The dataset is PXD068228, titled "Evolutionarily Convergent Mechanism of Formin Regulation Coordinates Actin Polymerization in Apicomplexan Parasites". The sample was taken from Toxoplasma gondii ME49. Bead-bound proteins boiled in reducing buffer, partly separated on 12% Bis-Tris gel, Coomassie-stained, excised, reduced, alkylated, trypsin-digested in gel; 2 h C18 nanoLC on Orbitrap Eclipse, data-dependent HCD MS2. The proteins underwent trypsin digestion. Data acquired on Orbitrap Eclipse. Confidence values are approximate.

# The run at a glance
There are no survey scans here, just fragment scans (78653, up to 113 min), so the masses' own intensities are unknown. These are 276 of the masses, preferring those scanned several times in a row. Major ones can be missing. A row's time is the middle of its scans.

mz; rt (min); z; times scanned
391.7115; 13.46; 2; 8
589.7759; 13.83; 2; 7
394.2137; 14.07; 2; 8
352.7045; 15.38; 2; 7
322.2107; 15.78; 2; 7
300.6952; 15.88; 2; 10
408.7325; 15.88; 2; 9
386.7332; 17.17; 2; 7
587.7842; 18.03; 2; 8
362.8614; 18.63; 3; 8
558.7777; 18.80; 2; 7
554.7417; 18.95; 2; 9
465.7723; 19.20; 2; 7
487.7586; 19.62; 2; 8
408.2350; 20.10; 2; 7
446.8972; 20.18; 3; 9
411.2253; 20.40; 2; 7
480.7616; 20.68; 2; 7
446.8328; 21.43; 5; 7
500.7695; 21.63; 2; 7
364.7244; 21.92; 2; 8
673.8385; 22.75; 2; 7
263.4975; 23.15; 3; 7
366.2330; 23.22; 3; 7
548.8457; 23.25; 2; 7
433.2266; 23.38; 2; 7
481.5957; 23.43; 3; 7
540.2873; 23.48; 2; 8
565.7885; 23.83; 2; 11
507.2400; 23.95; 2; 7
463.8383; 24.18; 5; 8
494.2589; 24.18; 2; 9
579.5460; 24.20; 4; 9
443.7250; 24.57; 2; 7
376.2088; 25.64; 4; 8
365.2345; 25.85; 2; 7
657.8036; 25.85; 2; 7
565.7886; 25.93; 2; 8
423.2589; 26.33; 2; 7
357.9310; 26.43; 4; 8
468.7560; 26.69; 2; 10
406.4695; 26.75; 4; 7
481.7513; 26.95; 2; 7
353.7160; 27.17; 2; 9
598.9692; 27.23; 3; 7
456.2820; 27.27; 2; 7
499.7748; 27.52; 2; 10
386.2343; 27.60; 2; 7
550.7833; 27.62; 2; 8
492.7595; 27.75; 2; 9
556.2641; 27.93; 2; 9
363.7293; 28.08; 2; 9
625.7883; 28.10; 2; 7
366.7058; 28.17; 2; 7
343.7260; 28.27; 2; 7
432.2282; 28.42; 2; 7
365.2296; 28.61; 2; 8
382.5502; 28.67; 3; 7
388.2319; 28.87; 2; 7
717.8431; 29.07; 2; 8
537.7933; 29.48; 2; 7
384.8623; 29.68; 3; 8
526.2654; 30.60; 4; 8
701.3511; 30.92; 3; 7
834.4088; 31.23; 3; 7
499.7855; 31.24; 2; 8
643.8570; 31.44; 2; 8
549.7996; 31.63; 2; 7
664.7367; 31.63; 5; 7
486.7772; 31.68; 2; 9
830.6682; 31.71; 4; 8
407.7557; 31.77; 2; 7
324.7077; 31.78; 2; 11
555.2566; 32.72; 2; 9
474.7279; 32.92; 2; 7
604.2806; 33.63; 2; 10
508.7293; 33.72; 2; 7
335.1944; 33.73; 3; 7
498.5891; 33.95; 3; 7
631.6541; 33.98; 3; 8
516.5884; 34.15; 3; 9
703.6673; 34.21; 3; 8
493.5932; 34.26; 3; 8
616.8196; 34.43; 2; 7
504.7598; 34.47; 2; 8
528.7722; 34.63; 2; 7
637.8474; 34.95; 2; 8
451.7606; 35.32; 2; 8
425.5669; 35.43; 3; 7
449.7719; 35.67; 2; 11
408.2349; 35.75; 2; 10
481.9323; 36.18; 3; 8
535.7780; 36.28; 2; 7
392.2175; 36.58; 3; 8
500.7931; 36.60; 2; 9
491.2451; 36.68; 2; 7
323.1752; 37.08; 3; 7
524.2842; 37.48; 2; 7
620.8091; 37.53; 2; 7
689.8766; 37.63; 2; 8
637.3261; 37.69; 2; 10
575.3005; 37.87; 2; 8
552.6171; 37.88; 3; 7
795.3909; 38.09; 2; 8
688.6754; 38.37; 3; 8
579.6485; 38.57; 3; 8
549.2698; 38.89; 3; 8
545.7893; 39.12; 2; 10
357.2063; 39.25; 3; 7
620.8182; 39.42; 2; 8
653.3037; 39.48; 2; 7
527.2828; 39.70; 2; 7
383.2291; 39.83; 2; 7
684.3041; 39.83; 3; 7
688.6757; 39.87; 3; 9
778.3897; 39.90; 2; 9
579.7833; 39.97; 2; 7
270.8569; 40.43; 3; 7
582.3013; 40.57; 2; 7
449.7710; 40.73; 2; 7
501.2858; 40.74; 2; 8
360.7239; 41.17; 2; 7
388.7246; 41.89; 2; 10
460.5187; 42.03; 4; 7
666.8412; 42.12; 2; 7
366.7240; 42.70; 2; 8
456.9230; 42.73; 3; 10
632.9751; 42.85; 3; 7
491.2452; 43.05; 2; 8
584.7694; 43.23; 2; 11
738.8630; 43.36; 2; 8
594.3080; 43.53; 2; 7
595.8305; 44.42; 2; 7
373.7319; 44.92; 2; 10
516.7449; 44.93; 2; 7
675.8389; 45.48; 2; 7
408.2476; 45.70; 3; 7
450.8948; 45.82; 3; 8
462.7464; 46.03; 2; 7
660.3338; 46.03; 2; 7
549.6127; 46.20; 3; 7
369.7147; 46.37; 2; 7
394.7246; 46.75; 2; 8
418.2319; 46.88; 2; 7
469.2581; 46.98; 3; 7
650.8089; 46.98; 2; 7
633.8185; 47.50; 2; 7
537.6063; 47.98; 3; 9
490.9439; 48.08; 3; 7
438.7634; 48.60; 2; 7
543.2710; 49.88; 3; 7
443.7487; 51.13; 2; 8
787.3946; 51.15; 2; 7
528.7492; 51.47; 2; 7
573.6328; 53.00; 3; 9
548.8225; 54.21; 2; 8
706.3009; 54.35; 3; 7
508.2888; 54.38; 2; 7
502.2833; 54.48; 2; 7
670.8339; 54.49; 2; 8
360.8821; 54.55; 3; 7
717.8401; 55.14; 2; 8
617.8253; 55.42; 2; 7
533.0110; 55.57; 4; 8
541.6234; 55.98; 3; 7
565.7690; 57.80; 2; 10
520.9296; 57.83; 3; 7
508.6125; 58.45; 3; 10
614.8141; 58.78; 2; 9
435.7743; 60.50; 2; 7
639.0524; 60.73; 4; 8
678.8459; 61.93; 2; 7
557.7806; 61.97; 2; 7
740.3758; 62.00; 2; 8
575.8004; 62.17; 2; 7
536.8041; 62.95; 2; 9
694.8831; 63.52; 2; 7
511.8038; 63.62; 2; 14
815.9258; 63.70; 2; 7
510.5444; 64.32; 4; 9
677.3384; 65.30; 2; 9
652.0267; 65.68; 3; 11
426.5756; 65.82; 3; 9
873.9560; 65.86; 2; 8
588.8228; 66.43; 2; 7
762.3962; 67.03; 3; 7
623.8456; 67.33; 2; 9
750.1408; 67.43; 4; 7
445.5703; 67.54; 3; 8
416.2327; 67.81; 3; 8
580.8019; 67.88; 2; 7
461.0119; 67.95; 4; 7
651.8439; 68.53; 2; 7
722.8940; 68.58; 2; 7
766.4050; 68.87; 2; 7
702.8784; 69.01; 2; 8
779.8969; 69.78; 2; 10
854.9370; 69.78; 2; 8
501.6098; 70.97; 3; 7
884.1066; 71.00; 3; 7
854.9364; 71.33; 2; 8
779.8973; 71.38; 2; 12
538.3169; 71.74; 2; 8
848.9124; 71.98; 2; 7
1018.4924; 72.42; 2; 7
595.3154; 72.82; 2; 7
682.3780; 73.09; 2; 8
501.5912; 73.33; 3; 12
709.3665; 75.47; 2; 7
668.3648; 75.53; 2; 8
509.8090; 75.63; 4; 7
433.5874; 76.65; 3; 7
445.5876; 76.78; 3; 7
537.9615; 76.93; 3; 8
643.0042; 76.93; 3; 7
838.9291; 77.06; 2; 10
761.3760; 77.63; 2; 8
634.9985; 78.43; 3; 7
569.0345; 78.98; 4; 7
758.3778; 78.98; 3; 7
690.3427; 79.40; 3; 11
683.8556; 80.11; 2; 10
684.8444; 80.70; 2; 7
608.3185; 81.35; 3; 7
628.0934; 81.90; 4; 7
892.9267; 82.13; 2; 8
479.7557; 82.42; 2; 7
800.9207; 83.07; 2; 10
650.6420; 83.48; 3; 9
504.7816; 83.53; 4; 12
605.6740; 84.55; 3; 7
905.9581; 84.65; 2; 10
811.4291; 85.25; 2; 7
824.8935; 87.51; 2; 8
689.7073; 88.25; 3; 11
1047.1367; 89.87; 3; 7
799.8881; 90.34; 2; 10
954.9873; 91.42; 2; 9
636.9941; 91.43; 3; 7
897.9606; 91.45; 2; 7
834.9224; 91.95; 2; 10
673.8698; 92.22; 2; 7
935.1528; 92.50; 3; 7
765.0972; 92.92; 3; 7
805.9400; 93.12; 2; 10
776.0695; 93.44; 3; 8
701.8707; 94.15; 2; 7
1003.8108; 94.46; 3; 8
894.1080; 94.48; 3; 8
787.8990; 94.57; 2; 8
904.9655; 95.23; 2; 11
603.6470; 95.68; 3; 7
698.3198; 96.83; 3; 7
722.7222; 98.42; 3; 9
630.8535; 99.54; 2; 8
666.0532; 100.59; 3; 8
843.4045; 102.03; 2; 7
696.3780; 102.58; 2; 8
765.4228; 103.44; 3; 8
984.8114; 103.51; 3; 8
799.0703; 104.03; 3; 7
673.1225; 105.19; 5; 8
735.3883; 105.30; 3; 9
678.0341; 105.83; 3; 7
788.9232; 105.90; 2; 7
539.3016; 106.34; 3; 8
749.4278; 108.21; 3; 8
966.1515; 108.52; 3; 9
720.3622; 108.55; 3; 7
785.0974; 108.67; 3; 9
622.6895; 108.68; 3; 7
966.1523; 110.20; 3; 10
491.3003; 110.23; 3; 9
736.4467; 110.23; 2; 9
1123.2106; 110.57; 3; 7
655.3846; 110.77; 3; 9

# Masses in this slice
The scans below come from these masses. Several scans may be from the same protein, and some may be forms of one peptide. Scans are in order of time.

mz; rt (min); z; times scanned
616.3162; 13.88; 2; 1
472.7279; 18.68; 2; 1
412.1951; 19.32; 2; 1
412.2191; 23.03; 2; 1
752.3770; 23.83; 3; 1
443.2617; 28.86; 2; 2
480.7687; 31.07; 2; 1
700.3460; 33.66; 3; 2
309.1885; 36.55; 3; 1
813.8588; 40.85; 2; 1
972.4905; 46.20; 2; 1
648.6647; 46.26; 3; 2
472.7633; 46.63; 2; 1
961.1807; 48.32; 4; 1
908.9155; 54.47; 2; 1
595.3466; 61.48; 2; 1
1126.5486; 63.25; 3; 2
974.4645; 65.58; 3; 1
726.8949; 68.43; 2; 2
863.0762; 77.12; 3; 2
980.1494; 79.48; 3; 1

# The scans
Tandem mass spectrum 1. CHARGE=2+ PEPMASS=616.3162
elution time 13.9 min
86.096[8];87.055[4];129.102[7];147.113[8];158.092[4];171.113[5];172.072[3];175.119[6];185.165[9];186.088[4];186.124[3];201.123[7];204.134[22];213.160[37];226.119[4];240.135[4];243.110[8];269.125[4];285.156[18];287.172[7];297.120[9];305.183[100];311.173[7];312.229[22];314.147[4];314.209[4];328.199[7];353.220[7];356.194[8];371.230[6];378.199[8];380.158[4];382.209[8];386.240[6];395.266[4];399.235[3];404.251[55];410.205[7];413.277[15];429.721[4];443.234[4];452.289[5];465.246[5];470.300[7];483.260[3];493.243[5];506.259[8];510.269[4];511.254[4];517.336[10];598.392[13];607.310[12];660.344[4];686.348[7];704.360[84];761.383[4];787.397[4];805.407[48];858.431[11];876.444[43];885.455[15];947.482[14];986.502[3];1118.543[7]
Candidate: LGNAATPTGASGSK, almost certain, 98%
From: AP2 domain transcription factor AP2X-7 (AP2X7, S8GDK2)
Marked peaks: Imm-L/I 86.10, Imm-N 87.06, y1-H2O 129.10, y1 147.11, NA-CO internal 158.09, b2 171.11, GN internal 172.07, NA internal 186.09, GNA internal 243.11, b3 285.16, GNAA internal 314.15, a4 328.20, b4 356.19, y4 378.20, b5-NH3 410.21, y10-H2O²⁺ 429.72, y6 506.26, b6-H2O 510.27, b6-NH3 511.25, y7 607.31, y8-H2O 686.35, y8 704.36, y9-H2O 787.40, y9 805.41, y10-H2O 858.43, y10 876.44, y11 947.48, y13 1118.54

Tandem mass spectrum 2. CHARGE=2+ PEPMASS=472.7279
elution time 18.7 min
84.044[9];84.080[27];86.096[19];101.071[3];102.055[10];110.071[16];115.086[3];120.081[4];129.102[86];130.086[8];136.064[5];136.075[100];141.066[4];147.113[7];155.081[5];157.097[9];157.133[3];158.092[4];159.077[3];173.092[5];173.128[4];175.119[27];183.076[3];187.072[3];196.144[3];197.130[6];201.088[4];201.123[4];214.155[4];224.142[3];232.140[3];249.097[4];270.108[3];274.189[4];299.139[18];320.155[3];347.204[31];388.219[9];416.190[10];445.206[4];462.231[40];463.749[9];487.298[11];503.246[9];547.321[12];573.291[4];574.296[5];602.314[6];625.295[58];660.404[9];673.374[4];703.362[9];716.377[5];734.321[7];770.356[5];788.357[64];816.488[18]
Candidate: GVYYDTAR, almost certain, 99%
From: AP2 domain transcription factor AP2X-7 (AP2X7, S8GDK2)
Marked peaks: a2 129.10, Imm-Y 136.08, TA-H2O internal 155.08, b2 157.10, y1-NH3 158.09, TA internal 173.09, y1 175.12, y3 347.20, y4-NH3 445.21, y4 462.23, y5 625.30, y6 788.36

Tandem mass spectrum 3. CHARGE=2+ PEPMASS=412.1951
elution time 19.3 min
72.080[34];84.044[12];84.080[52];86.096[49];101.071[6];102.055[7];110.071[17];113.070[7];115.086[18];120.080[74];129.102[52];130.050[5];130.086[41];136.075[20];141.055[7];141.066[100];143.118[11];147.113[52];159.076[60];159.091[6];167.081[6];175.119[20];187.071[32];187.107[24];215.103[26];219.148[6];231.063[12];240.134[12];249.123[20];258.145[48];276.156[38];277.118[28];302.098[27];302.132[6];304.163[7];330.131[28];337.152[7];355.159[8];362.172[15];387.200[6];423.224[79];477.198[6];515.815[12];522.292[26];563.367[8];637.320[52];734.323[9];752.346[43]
Candidate: ADDVFEK, almost certain, 99%
From: AP2 domain transcription factor AP2X-7 (AP2X7, S8GDK2)
Marked peaks: Imm-V 72.08, Imm-E-H2O 84.04, Imm-K-NH3 84.08, Imm-E 102.06, Imm-F 120.08, y1-H2O 129.10, y1-NH3 130.09, y1 147.11, a2 159.08, b2 187.07, DV-CO internal 187.11, DV internal 215.10, DD internal 231.06, FE-CO internal 249.12, y2-H2O 258.15, y2 276.16, FE internal 277.12, b3 302.10, DDV internal 330.13, DVF internal 362.17, y3 423.22, DDVF internal 477.20, y4 522.29, y5 637.32, y6 752.35

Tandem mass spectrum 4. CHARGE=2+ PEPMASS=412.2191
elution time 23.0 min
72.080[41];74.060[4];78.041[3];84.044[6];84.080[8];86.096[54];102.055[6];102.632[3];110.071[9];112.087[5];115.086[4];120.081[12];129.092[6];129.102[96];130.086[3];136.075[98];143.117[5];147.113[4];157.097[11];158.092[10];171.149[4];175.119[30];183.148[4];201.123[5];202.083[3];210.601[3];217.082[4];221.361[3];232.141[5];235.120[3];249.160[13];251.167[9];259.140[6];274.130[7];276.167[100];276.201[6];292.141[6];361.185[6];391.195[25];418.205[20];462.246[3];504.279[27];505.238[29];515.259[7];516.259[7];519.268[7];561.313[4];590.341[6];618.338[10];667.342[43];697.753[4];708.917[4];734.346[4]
Candidate: GVYLDTR, almost certain, 99%
From: AP2 domain transcription factor AP2X-7 (AP2X7, S8GDK2)
Marked peaks: Imm-V 72.08, Imm-T 74.06, Imm-L/I 86.10, Imm-R-NH3 112.09, a2 129.10, Imm-Y 136.08, b2 157.10, y1-NH3 158.09, y1 175.12, DT internal 217.08, y2-NH3 259.14, y2 276.17, y3 391.20, y4 504.28, y5 667.34

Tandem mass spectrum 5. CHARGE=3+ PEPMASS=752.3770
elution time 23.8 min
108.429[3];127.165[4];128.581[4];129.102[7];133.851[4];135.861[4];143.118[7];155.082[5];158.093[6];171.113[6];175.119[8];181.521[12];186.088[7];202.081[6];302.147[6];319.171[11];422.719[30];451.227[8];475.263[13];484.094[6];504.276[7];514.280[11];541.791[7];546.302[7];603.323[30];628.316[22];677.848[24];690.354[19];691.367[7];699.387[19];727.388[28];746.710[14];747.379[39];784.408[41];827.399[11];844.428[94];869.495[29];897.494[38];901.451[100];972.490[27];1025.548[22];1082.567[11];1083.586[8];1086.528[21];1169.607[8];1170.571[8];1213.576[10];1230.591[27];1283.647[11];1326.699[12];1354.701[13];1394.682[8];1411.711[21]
Candidate: RTQQGGVGLQGSNAGPGSGAGVGSR, almost certain, 99%
From: AP2 domain transcription factor AP2X-7 (AP2X7, S8GDK2)
Marked peaks: GL-CO internal 143.12, GP internal 155.08, y1-NH3 158.09, GL internal 171.11, y1 175.12, QG internal 186.09, SN internal 202.08, y3-NH3 302.15, y3 319.17, y10²⁺ 422.72, y11²⁺ 451.23, y5 475.26, b10-H2O²⁺ 504.28, b4 514.28, b11²⁺ 541.79, y6 546.30, y7 603.32, b6 628.32, b14²⁺ 677.85, y8 690.35, a7 699.39, b7 727.39, prec-NH3³⁺ 746.71, y9 747.38, b8 784.41, y10-NH3 827.40, y10 844.43, a9 869.50, b9 897.49, y11 901.45, y12 972.49, b10 1025.55, b11 1082.57, y13 1086.53, b12 1169.61, y15-NH3 1213.58, y15 1230.59, b13 1283.65, a14 1326.70, b14 1354.70, b15-NH3 1394.68, b15 1411.71

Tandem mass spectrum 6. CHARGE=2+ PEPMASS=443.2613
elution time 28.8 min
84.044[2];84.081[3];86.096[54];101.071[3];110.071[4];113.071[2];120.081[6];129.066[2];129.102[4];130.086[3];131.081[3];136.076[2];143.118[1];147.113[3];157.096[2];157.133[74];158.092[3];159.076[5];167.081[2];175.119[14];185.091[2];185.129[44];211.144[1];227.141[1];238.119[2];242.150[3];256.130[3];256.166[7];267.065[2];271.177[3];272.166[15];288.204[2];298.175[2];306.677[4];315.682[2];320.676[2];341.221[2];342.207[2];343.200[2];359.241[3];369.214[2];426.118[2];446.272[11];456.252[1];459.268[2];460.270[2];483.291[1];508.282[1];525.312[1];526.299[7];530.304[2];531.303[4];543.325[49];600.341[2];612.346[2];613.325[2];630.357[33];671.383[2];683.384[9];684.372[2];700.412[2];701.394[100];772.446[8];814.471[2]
Candidate: ALASPSALR, almost certain, 99%
From: AP2 domain transcription factor AP2X-7 (AP2X7, S8GDK2)
Marked peaks: Imm-L/I 86.10, AS-CO internal 131.08, SP-CO internal 157.10, a2 157.13, y1-NH3 158.09, AS internal 159.08, SP-H2O internal 167.08, y1 175.12, SP internal 185.09, b2 185.13, ASP-H2O internal 238.12, ASP internal 256.13, b3 256.17, y2-NH3 271.18, y5²⁺ 272.17, y2 288.20, y6-H2O²⁺ 306.68, y6²⁺ 315.68, b4 343.20, y3 359.24, LASP internal 369.21, y4 446.27, y5-H2O 525.31, y5-NH3 526.30, y5 543.33, y6-H2O 612.35, y6-NH3 613.33, y6 630.36, y7-H2O 683.38, y7-NH3 684.37, y7 701.39, y8 814.47

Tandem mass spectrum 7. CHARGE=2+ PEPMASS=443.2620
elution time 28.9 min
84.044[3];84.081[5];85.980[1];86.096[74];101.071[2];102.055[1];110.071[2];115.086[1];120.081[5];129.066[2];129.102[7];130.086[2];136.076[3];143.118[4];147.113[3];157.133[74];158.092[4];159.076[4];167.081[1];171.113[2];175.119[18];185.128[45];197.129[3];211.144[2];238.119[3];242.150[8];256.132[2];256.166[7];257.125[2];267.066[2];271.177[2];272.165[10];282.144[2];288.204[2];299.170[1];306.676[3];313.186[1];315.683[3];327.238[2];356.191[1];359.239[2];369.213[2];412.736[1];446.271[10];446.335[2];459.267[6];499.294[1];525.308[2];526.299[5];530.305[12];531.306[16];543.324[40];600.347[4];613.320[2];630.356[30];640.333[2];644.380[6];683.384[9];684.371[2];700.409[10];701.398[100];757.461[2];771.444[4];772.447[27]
The same precursor as scan 6 and at about the same time. Shared peaks include that scan's y2, y3, y4, y5, y5²⁺, y6, y6²⁺ and y7.
Candidate: ALASPSALR, almost certain, 99%
From: AP2 domain transcription factor AP2X-7 (AP2X7, S8GDK2)
Marked peaks: Imm-L/I 86.10, a2 157.13, y1-NH3 158.09, AS internal 159.08, y1 175.12, b2 185.13, b3 256.17, y2-NH3 271.18, y5²⁺ 272.17, y2 288.20, y6-H2O²⁺ 306.68, y6²⁺ 315.68, y3 359.24, LASP internal 369.21, y4 446.27, y5-H2O 525.31, y5-NH3 526.30, y5 543.32, y6 630.36, y7-H2O 683.38, y7-NH3 684.37, y7 701.40

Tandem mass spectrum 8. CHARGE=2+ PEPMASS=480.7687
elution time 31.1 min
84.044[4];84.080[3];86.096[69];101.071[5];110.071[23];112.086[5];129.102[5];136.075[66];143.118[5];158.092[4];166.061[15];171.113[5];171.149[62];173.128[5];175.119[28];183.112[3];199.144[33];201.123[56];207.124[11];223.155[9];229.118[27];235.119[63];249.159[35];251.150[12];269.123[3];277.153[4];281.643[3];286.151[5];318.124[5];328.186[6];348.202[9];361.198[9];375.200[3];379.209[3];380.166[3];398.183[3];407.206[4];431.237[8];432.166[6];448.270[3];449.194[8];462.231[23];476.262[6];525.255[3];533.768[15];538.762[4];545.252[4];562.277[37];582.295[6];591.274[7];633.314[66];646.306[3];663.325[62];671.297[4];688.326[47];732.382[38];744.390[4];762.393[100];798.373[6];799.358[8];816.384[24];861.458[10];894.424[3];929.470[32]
Candidate: VVVTLNC[+57.0215]R, almost certain, 99%
From: AP2 domain transcription factor AP2X-7 (AP2X7, S8GDK2)
Marked peaks: Imm-L/I 86.10, Imm-R-NH3 112.09, y1-NH3 158.09, a2 171.15, y1 175.12, b2 199.14, y4²⁺ 281.64, y2-NH3 318.12, y7²⁺ 431.24, y3-NH3 432.17, y3 449.19, y4-NH3 545.25, y4 562.28, y5-NH3 646.31, y5 663.33, y6-H2O 744.39, y6 762.39, y7 861.46
Likely interfering peptide: IYPHLQPESAER, charge 3, m/z 480.58; its peaks: b2 277.15, y3 375.20, y4 462.23, y5 591.27, y6 688.33, y7 816.38, y8 929.47

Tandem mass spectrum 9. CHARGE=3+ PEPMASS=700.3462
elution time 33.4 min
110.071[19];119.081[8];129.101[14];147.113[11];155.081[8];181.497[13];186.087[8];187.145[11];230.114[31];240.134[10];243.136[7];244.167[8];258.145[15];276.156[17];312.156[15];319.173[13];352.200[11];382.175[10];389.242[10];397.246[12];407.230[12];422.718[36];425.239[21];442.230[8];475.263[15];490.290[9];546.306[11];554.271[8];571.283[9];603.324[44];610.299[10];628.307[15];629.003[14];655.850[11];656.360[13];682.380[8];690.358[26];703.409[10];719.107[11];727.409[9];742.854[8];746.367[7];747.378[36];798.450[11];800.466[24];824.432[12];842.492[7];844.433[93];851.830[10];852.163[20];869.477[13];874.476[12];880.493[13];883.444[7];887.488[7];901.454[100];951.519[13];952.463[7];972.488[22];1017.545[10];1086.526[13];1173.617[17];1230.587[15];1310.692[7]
Compared with scan 5, the neutral mass is about 156.09 Da lighter. Shared peaks include scan 5's y8, y9, y10, y10²⁺, y11, y12, y13 and y15. Moved by the same mass: that scan's b7 to 571.28 (b6 here), b8 to 628.31 (b7 here).
Candidate: TQQGGVGLQGSNAGPGSGAGVGSR, almost certain, 99%
From: AP2 domain transcription factor AP2X-7 (AP2X7, S8GDK2)
Marked peaks: GP internal 155.08, QG internal 186.09, b2 230.11, y3 319.17, y10²⁺ 422.72, y11-H2O²⁺ 442.23, y5 475.26, y6 546.31, b6 571.28, y7 603.32, b7-H2O 610.30, b7 628.31, y8 690.36, y9 747.38, y10 844.43, y11-H2O 883.44, y11 901.45, y12 972.49, y13 1086.53, y15 1230.59

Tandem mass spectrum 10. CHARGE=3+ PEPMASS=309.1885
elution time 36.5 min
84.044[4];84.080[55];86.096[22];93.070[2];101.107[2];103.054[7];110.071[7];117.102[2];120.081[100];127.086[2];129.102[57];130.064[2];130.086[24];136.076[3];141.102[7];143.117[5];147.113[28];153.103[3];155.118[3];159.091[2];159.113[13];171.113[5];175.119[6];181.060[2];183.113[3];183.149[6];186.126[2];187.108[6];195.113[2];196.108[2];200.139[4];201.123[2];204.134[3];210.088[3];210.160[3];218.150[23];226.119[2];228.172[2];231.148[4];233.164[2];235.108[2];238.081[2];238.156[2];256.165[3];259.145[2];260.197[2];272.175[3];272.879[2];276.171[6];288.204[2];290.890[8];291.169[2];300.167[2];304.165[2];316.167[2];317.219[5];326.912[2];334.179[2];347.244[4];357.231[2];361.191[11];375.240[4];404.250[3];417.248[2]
Candidate: FKVFSVAK, almost certain, 99%
From: AP2 domain transcription factor AP2X-7 (AP2X7, S8GDK2)
Marked peaks: Imm-K-NH3 84.08, Imm-K 101.11, Imm-F 120.08, y1-H2O 129.10, y1-NH3 130.09, VA-CO internal 143.12, y1 147.11, y3²⁺ 159.11, VA internal 171.11, SV internal 187.11, y2-H2O 200.14, y2-NH3 201.12, y2 218.15, KV internal 228.17, FS internal 235.11, b2-NH3 259.15, b2 276.17, y3 317.22, a3 347.24, b3-H2O 357.23, b3 375.24, y4 404.25

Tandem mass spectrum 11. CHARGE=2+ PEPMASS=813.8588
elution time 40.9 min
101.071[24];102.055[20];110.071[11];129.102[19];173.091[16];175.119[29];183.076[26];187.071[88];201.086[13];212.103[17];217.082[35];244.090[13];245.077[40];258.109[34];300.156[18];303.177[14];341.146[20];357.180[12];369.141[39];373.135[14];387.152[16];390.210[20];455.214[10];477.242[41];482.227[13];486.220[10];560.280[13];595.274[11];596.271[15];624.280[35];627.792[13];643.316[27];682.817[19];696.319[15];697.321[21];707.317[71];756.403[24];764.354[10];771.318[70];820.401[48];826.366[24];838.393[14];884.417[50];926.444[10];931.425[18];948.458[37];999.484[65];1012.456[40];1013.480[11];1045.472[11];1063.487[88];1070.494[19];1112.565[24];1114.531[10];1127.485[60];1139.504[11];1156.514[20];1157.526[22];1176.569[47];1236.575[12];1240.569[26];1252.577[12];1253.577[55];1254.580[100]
Candidate: EAGELDQLM[+15.9949]M[+15.9949]SSQR, almost certain, 99%
From: AP2 domain transcription factor AP2X-7 (AP2X7, S8GDK2)
Marked peaks: Imm-Q 101.07, a1 102.06, a2 173.09, y1 175.12, b2-H2O 183.08, b2 201.09, b3 258.11, GEL internal 300.16, y2 303.18, LDQ internal 357.18, b4-H2O 369.14, b4 387.15, y3 390.21, y4 477.24, b5-H2O 482.23, ELDQ internal 486.22, y5-CH4SO 560.28, y5 624.28, y6-CH4SO 707.32, y6 771.32, y7-CH4SO 820.40, b8-H2O 838.39, y8-CH4SO 948.46, y8 1012.46, y9-CH4SO 1063.49, y9 1127.49, y10-CH4SO 1176.57, y10 1240.57

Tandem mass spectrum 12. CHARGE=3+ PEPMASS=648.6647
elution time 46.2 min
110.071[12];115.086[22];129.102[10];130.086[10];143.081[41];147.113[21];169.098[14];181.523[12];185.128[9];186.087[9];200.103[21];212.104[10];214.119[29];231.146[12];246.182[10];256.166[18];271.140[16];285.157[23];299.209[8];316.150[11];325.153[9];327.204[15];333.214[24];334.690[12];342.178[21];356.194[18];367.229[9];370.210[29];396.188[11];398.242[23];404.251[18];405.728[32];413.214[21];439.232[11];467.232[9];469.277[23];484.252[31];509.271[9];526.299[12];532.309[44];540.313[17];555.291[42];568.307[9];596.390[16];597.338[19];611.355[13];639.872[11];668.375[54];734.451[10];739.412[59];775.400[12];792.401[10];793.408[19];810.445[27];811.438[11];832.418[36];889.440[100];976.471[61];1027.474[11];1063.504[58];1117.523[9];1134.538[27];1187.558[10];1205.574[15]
Candidate: AAAQAAALAAASSGGQDGAASVK, almost certain, 99%
From: AP2 domain transcription factor AP2X-7 (AP2X7, S8GDK2)
Marked peaks: a2 115.09, y1-H2O 129.10, y1-NH3 130.09, b2 143.08, y1 147.11, AL internal 185.13, GQ internal 186.09, AQ internal 200.10, b3 214.12, y2 246.18, AAL internal 256.17, AAQ internal 271.14, b4-NH3 325.15, AAAL internal 327.20, y3 333.21, b4 342.18, b5-NH3 396.19, y4 404.25, b5 413.21, b6 484.25, y6 532.31, b7 555.29, b8 668.38, b9 739.41, y8 775.40, b10 810.45, y9 832.42, y10 889.44, y11 976.47, y12 1063.50, y13-NH3 1117.52, y13 1134.54, y14-H2O 1187.56, y14 1205.57

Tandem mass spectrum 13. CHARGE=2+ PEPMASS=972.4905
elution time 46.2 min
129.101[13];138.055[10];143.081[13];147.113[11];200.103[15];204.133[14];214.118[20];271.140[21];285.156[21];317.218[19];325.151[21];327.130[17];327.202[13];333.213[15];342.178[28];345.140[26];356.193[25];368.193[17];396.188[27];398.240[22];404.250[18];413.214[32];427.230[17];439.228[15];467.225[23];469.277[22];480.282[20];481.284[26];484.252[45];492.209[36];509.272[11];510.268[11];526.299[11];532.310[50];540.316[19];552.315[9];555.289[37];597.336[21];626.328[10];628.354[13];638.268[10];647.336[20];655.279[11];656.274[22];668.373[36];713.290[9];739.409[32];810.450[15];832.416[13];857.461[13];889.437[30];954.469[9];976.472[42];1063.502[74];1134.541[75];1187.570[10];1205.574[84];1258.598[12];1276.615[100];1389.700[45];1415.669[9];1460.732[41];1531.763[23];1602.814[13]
The same neutral mass as scan 12, in a different charge state and at about the same time. The peaks in common include that scan's y4, y6, y9, y10, y11, y12, y13 and y14.
Candidate: AAAQAAALAAASSGGQDGAASVK, almost certain, 99%
From: AP2 domain transcription factor AP2X-7 (AP2X7, S8GDK2)
Marked peaks: y1-H2O 129.10, b2 143.08, y1 147.11, AQ internal 200.10, b3 214.12, AAQ internal 271.14, b4-NH3 325.15, AAAL internal 327.20, y3 333.21, b4 342.18, b5-NH3 396.19, y4 404.25, b5 413.21, b6-NH3 467.23, b6 484.25, y6 532.31, b7 555.29, y7 647.34, b8 668.37, b9 739.41, b10 810.45, y9 832.42, y10 889.44, y11 976.47, y12 1063.50, y13 1134.54, y14-H2O 1187.57, y14 1205.57, y15-H2O 1258.60, y15 1276.62, y16 1389.70, y17 1460.73, y18 1531.76, y19 1602.81

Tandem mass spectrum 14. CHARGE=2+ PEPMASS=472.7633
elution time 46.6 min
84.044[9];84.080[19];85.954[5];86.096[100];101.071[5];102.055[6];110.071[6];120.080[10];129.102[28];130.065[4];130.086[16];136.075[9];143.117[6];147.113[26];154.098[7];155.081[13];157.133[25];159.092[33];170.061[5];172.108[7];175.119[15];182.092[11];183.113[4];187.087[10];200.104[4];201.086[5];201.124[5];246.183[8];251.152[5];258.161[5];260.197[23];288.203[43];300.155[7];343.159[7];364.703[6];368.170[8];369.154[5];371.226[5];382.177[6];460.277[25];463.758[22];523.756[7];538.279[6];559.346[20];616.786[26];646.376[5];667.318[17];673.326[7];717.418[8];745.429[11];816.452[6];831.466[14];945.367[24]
Candidate: QAWVAEIK, almost certain, 99%
From: AP2 domain transcription factor AP2X-7 (AP2X7, S8GDK2)
Marked peaks: Imm-E-H2O 84.04, Imm-K-NH3 84.08, Imm-L/I 86.10, a1 101.07, Imm-E 102.06, y1-H2O 129.10, y1-NH3 130.09, y1 147.11, Imm-W 159.09, a2 172.11, b2-H2O 182.09, b2 200.10, AE internal 201.09, y2 260.20, VAE internal 300.16, y6-NH3²⁺ 364.70, b3-H2O 368.17, b3-NH3 369.15, y3-H2O 371.23, y4 460.28, prec-H2O²⁺ 463.76, b5-H2O 538.28, y5 559.35, b6-H2O 667.32, y6 745.43, y7 816.45

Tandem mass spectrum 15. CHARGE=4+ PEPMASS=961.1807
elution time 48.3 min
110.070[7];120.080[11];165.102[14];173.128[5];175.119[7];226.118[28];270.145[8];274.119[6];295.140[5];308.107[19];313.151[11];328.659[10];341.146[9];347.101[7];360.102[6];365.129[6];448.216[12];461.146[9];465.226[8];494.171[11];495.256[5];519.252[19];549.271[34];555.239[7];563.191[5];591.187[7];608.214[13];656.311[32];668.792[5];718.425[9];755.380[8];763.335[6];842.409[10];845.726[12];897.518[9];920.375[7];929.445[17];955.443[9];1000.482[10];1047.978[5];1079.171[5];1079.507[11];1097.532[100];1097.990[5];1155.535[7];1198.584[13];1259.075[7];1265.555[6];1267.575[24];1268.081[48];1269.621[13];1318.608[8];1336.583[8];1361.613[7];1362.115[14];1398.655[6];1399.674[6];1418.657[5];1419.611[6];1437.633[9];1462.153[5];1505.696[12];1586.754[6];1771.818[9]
Candidate: FC[+57.0215]GENPQSSLSTPQDVDAHGQSTEATPASSVHASGER, almost certain, 99%
From: AP2 domain transcription factor AP2X-7 (AP2X7, S8GDK2)
Marked peaks: Imm-H 110.07, Imm-F 120.08, y1 175.12, PQ internal 226.12, ATP internal 270.15, PQS-H2O internal 295.14, b2 308.11, PQS internal 313.15, y6²⁺ 328.66, ENP internal 341.15, C[+57.0215]GE internal 347.10, b3 365.13, y4 448.22, C[+57.0215]GEN internal 461.15, y9²⁺ 465.23, b4 494.17, y5 519.25, y11²⁺ 549.27, PQDVD internal 555.24, b5-NH3 591.19, b5 608.21, y6 656.31, y7 755.38, y8 842.41, y9 929.45, y10 1000.48, y21²⁺ 1047.98, y11 1097.53, y12 1198.58, y25-NH3²⁺ 1259.08, y25²⁺ 1267.58, y25²⁺ 13C 1268.08, y13 1269.62, y27²⁺ 1361.61, y27²⁺ 13C 1362.12, y14 1398.66, y16 1586.75, y18 1771.82

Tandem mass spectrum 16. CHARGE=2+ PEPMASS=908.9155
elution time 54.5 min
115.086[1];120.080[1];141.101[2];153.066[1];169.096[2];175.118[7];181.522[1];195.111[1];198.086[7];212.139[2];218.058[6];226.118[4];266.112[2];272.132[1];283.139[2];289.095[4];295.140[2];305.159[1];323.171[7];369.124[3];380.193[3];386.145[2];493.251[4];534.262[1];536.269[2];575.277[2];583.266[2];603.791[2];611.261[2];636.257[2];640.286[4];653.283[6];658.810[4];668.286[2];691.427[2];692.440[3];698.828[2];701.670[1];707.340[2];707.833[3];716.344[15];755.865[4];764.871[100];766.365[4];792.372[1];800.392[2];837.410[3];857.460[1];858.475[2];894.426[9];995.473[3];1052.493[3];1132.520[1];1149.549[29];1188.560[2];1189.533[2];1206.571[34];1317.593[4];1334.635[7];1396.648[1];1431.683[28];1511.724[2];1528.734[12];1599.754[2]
Candidate: GC[+57.0215]APPQGPGTGALC[+57.0215]GFNR, almost certain, 99%
From: AP2 domain transcription factor AP2X-7 (AP2X7, S8GDK2)
Marked peaks: Imm-F 120.08, AP-CO internal 141.10, AP internal 169.10, y1 175.12, PP internal 195.11, b2 218.06, PQ internal 226.12, y2-NH3 272.13, PQG internal 283.14, b3 289.10, PPQ internal 323.17, PPQG internal 380.19, b4 386.15, y4 493.25, y11²⁺ 575.28, a6 583.27, y12²⁺ 603.79, b6 611.26, y5-NH3 636.26, a7 640.29, y5 653.28, y13-H2O²⁺ 658.81, b7 668.29, y14-H2O²⁺ 707.34, y14-NH3²⁺ 707.83, y14²⁺ 716.34, y15-H2O²⁺ 755.87, y15²⁺ 764.87, y6 766.37, y16²⁺ 800.39, y7 837.41, y8 894.43, y9 995.47, y10 1052.49, y11-NH3 1132.52, y11 1149.55, y12-H2O 1188.56, y12-NH3 1189.53, y12 1206.57, y13-NH3 1317.59, y13 1334.64, y14 1431.68, y15-NH3 1511.72, y15 1528.73, y16 1599.75

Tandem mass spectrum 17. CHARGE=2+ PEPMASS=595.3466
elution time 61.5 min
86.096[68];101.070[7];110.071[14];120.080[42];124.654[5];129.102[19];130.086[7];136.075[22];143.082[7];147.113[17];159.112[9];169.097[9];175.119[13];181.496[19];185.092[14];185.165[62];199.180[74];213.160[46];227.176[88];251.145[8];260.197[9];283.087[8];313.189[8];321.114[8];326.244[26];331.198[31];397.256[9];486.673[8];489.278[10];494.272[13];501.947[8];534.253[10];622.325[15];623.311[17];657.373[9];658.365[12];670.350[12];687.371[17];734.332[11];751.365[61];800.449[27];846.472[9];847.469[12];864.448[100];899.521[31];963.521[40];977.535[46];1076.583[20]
Candidate: LLVLQESM[+15.9949]IK, almost certain, 99%
From: AP2 domain transcription factor AP2X-7 (AP2X7, S8GDK2)
Marked peaks: Imm-L/I 86.10, Imm-Q 101.07, y1-H2O 129.10, y1-NH3 130.09, y1 147.11, LV-CO internal 185.17, a2 199.18, LV internal 213.16, b2 227.18, y2 260.20, b3 326.24, y5 623.31, y6-CH4SO 687.37, y6 751.37, y7-CH4SO 800.45, y7 864.45, y8-CH4SO 899.52, y8 963.52

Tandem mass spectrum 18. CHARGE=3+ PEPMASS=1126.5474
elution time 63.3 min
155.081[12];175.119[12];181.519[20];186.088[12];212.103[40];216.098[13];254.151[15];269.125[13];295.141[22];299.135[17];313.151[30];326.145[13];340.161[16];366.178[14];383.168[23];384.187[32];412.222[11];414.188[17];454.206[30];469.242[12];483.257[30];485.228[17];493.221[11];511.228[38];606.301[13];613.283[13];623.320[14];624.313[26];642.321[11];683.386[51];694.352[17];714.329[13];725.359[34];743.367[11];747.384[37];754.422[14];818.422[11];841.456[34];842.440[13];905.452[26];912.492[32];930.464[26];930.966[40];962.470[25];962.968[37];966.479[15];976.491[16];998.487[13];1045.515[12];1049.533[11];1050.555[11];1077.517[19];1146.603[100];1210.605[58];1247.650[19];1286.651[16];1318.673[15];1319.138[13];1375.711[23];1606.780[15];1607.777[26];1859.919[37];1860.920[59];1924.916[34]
Candidate: SGAGAGAGLTPNTAVGTAPGVC[+57.0215]AGATPHASAPGM[+15.9949]LASR, highly likely, 90%
From: AP2 domain transcription factor AP2X-7 (AP2X7, S8GDK2)
Marked peaks: y1 175.12, GAG internal 186.09, b3 216.10, PGV internal 254.15, TPN-H2O internal 295.14, TPN internal 313.15, b5-H2O 326.15, b6-H2O 383.17, PNTA internal 384.19, b7-H2O 454.21, PNTAV internal 483.26, b8-H2O 511.23, b9-H2O 624.31, b9 642.32, y7-CH4SO 683.39, b10-H2O 725.36, b10 743.37, y7 747.38, y8-CH4SO 754.42, y8 818.42, y9-CH4SO 841.46, y9 905.45, y10-CH4SO 912.49, y20-CH4SO²⁺ 930.46, y20-CH4SO²⁺ 13C 930.97, y20²⁺ 962.47, y20²⁺ 13C 962.97, y10 976.49, y12-CH4SO 1146.60, y12 1210.61, y13-CH4SO 1247.65, y15-CH4SO 1375.71, y17-CH4SO 1606.78, y17-CH4SO 13C 1607.78, y20-CH4SO 1859.92, y20-CH4SO 13C 1860.92

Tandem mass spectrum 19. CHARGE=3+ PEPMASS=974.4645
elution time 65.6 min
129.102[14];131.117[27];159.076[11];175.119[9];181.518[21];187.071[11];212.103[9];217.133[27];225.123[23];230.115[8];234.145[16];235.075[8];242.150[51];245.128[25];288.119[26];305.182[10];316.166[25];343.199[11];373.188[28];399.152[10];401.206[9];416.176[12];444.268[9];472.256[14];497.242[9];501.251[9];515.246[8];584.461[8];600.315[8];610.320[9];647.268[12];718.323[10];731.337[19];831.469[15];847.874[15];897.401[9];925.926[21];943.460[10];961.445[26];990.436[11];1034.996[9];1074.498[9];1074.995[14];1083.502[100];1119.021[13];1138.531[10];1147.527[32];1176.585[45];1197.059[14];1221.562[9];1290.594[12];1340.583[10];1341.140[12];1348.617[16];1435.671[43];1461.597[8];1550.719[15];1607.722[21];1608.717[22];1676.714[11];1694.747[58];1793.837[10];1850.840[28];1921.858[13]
Candidate: LQTGEVGAPFAGVSGDSGDSEEGREALASK, almost certain, 99%
From: AP2 domain transcription factor AP2X-7 (AP2X7, S8GDK2)
Marked peaks: y1-H2O 129.10, TG internal 159.08, GE internal 187.07, QT-H2O internal 212.10, PF-CO internal 217.13, b2-NH3 225.12, QT internal 230.12, y2 234.15, b2 242.15, PF internal 245.13, TGE internal 288.12, y3 305.18, APF internal 316.17, b3 343.20, GAPF internal 373.19, QTGE internal 416.18, PFAGV internal 472.26, b6-H2O 610.32, y14²⁺ 718.32, y8 831.47, y17²⁺ 847.87, y18²⁺ 897.40, y19²⁺ 925.93, y20²⁺ 961.45, y22-H2O²⁺ 1074.50, y22-NH3²⁺ 1075.00, y22²⁺ 1083.50, y23²⁺ 1119.02, y24-H2O²⁺ 1138.53, y24²⁺ 1147.53, y11 1176.59, y25²⁺ 1197.06, y13 1348.62, y14 1435.67, y15 1550.72, y16 1607.72, y16 13C 1608.72, y17-H2O 1676.71, y17 1694.75, y18 1793.84, y19 1850.84, y20 1921.86

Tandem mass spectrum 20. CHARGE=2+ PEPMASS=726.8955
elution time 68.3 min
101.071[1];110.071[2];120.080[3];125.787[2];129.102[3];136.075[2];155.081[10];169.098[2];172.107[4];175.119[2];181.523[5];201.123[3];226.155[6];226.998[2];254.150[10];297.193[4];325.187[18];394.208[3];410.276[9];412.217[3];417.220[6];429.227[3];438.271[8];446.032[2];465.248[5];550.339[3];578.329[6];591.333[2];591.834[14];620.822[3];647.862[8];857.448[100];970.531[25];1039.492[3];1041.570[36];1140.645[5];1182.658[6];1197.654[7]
Candidate: GTPGVALPTLEGAGGR, almost certain, 99%
From: AP2 domain transcription factor AP2X-7 (AP2X7, S8GDK2)
Marked peaks: PG internal 155.08, y1 175.12, PGV internal 254.15, PGVA internal 325.19, b5-H2O 394.21, b5 412.22, y5 417.22, y9²⁺ 429.23, PGVAL internal 438.27, b6-H2O 465.25, b7-H2O 578.33, y14²⁺ 647.86, y9 857.45, y10 970.53, y11 1041.57, y12 1140.65, y13 1197.65

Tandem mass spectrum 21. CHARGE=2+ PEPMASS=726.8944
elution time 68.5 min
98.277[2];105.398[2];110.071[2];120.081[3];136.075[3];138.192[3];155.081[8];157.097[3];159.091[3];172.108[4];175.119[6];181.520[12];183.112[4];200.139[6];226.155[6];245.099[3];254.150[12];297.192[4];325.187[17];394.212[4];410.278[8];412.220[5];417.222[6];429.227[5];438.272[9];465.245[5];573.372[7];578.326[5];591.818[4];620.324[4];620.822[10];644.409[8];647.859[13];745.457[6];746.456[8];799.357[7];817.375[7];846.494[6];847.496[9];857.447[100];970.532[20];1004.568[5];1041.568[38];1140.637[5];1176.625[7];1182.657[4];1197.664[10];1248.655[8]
The same precursor as scan 20 and at about the same time. The peaks in common include scan 20's y5, y9, y9²⁺, y10, y11, y12, y13 and y14²⁺.
Candidate: GTPGVALPTLEGAGGR, almost certain, 99%
From: AP2 domain transcription factor AP2X-7 (AP2X7, S8GDK2)
Marked peaks: PG internal 155.08, GV internal 157.10, y1 175.12, PGV internal 254.15, PGVA internal 325.19, b5-H2O 394.21, b5 412.22, y5 417.22, y9²⁺ 429.23, PGVAL internal 438.27, b6-H2O 465.25, b7-H2O 578.33, y14²⁺ 647.86, y9 857.45, y10 970.53, y11 1041.57, y12 1140.64, y13 1197.66
Likely interfering peptide: QVASTTNDIAGDGTTTATLLAR, charge 3, m/z 726.37; its peaks: y5 573.37, y6 644.41, y7 745.46, b8 817.38, y10 1004.57, y12 1176.63

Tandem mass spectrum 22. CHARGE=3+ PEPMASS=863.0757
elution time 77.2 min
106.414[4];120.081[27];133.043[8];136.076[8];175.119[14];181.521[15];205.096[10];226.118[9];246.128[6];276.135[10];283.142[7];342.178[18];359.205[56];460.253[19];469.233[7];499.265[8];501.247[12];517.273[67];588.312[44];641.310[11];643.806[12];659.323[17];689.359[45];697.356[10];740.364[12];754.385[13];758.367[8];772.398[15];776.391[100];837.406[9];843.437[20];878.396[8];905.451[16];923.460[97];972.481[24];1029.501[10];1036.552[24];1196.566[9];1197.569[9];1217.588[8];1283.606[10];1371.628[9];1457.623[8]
Candidate: FGAPQGTLAEGTSSSC[+57.0215]LFSTAGTPSR, almost certain, 99%
From: AP2 domain transcription factor AP2X-7 (AP2X7, S8GDK2)
Marked peaks: Imm-F 120.08, Imm-C(cam) 133.04, y1 175.12, b2 205.10, PQ internal 226.12, b3 276.14, PQG internal 283.14, y3-NH3 342.18, y3 359.21, y4 460.25, y5-H2O 499.27, b5 501.25, y5 517.27, y6 588.31, b7-H2O 641.31, b7 659.32, y7 689.36, b8-H2O 754.39, b8 772.40, y8 776.39, b9 843.44, y9-H2O 905.45, y9 923.46, b10 972.48, b11 1029.50, y10 1036.55, y11 1196.57, y11 13C 1197.57, b13 1217.59, y12 1283.61

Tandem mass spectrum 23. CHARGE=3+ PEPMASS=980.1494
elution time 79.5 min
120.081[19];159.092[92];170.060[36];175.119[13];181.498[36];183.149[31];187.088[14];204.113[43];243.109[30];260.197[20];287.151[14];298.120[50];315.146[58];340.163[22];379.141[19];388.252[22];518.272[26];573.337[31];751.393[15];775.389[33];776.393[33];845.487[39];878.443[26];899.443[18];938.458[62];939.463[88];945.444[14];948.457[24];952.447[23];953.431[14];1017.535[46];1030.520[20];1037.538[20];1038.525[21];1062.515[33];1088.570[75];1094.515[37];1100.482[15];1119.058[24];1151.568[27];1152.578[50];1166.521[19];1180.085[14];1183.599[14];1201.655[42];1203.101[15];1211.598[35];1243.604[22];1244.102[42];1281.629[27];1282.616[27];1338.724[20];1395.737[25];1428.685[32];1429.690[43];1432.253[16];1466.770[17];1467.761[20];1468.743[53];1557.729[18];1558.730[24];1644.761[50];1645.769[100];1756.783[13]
Candidate: GANPLGGALGNAM[+15.9949]GAGM[+15.9949]AGHLAGDTLLGAGASR, highly likely, 90%
From: AP2 domain transcription factor AP2X-7 (AP2X7, S8GDK2)
Marked peaks: y1 175.12, b3 243.11, b4 340.16, y6 518.27, y9 845.49, y30³⁺ 899.44, b22-H2O²⁺ 952.45, y11 1017.54, y24-CH4SO²⁺ 1062.52, y12 1088.57, y24²⁺ 1094.52, y13 1201.66, y28-CH4SO²⁺ 1211.60, y28²⁺ 1243.60, y28²⁺ 13C 1244.10, y14 1338.72, y15 1395.74, y16 1466.77, y16 13C 1467.76

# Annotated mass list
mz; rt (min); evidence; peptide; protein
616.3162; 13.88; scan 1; LGNAATPTGASGSK; AP2X7
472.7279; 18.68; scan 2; GVYYDTAR; AP2X7
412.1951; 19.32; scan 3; ADDVFEK; AP2X7
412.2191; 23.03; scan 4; GVYLDTR; AP2X7
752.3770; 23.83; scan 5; RTQQGGVGLQGSNAGPGSGAGVGSR; AP2X7
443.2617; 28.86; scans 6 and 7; ALASPSALR; AP2X7
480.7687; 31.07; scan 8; VVVTLNC[+57.0215]R; AP2X7
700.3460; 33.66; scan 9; TQQGGVGLQGSNAGPGSGAGVGSR; AP2X7
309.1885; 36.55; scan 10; FKVFSVAK; AP2X7
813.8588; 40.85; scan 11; EAGELDQLM[+15.9949]M[+15.9949]SSQR; AP2X7
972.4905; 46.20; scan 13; AAAQAAALAAASSGGQDGAASVK; AP2X7
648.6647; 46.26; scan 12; AAAQAAALAAASSGGQDGAASVK; AP2X7
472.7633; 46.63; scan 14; QAWVAEIK; AP2X7
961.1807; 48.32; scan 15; FC[+57.0215]GENPQSSLSTPQDVDAHGQSTEATPASSVHASGER; AP2X7
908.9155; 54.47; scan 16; GC[+57.0215]APPQGPGTGALC[+57.0215]GFNR; AP2X7
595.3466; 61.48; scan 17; LLVLQESM[+15.9949]IK; AP2X7
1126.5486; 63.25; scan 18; SGAGAGAGLTPNTAVGTAPGVC[+57.0215]AGATPHASAPGM[+15.9949]LASR; AP2X7
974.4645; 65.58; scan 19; LQTGEVGAPFAGVSGDSGDSEEGREALASK; AP2X7
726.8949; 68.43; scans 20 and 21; GTPGVALPTLEGAGGR; AP2X7
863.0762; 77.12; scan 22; FGAPQGTLAEGTSSSC[+57.0215]LFSTAGTPSR; AP2X7
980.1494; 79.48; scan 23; GANPLGGALGNAM[+15.9949]GAGM[+15.9949]AGHLAGDTLLGAGASR; AP2X7

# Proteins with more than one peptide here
- Scans 1, 2, 3, 4, 5, 6, 7, 8, 9, 10, 11, 12, 13, 14, 15, 16, 17, 18, 19, 20, 21, 22 and 23: 20 peptides of AP2 domain transcription factor AP2X-7 (AP2X7, S8GDK2). These scans cover residues 113-142, 226-251, 307-352, 370-392, 542-549, 556-563, 585-598, 609-616, 621-628, 664-670, 692-729, 781-806, 1168-1185, 1220-1266, 1269-1293 and 1339-1345 of its 1869 residues.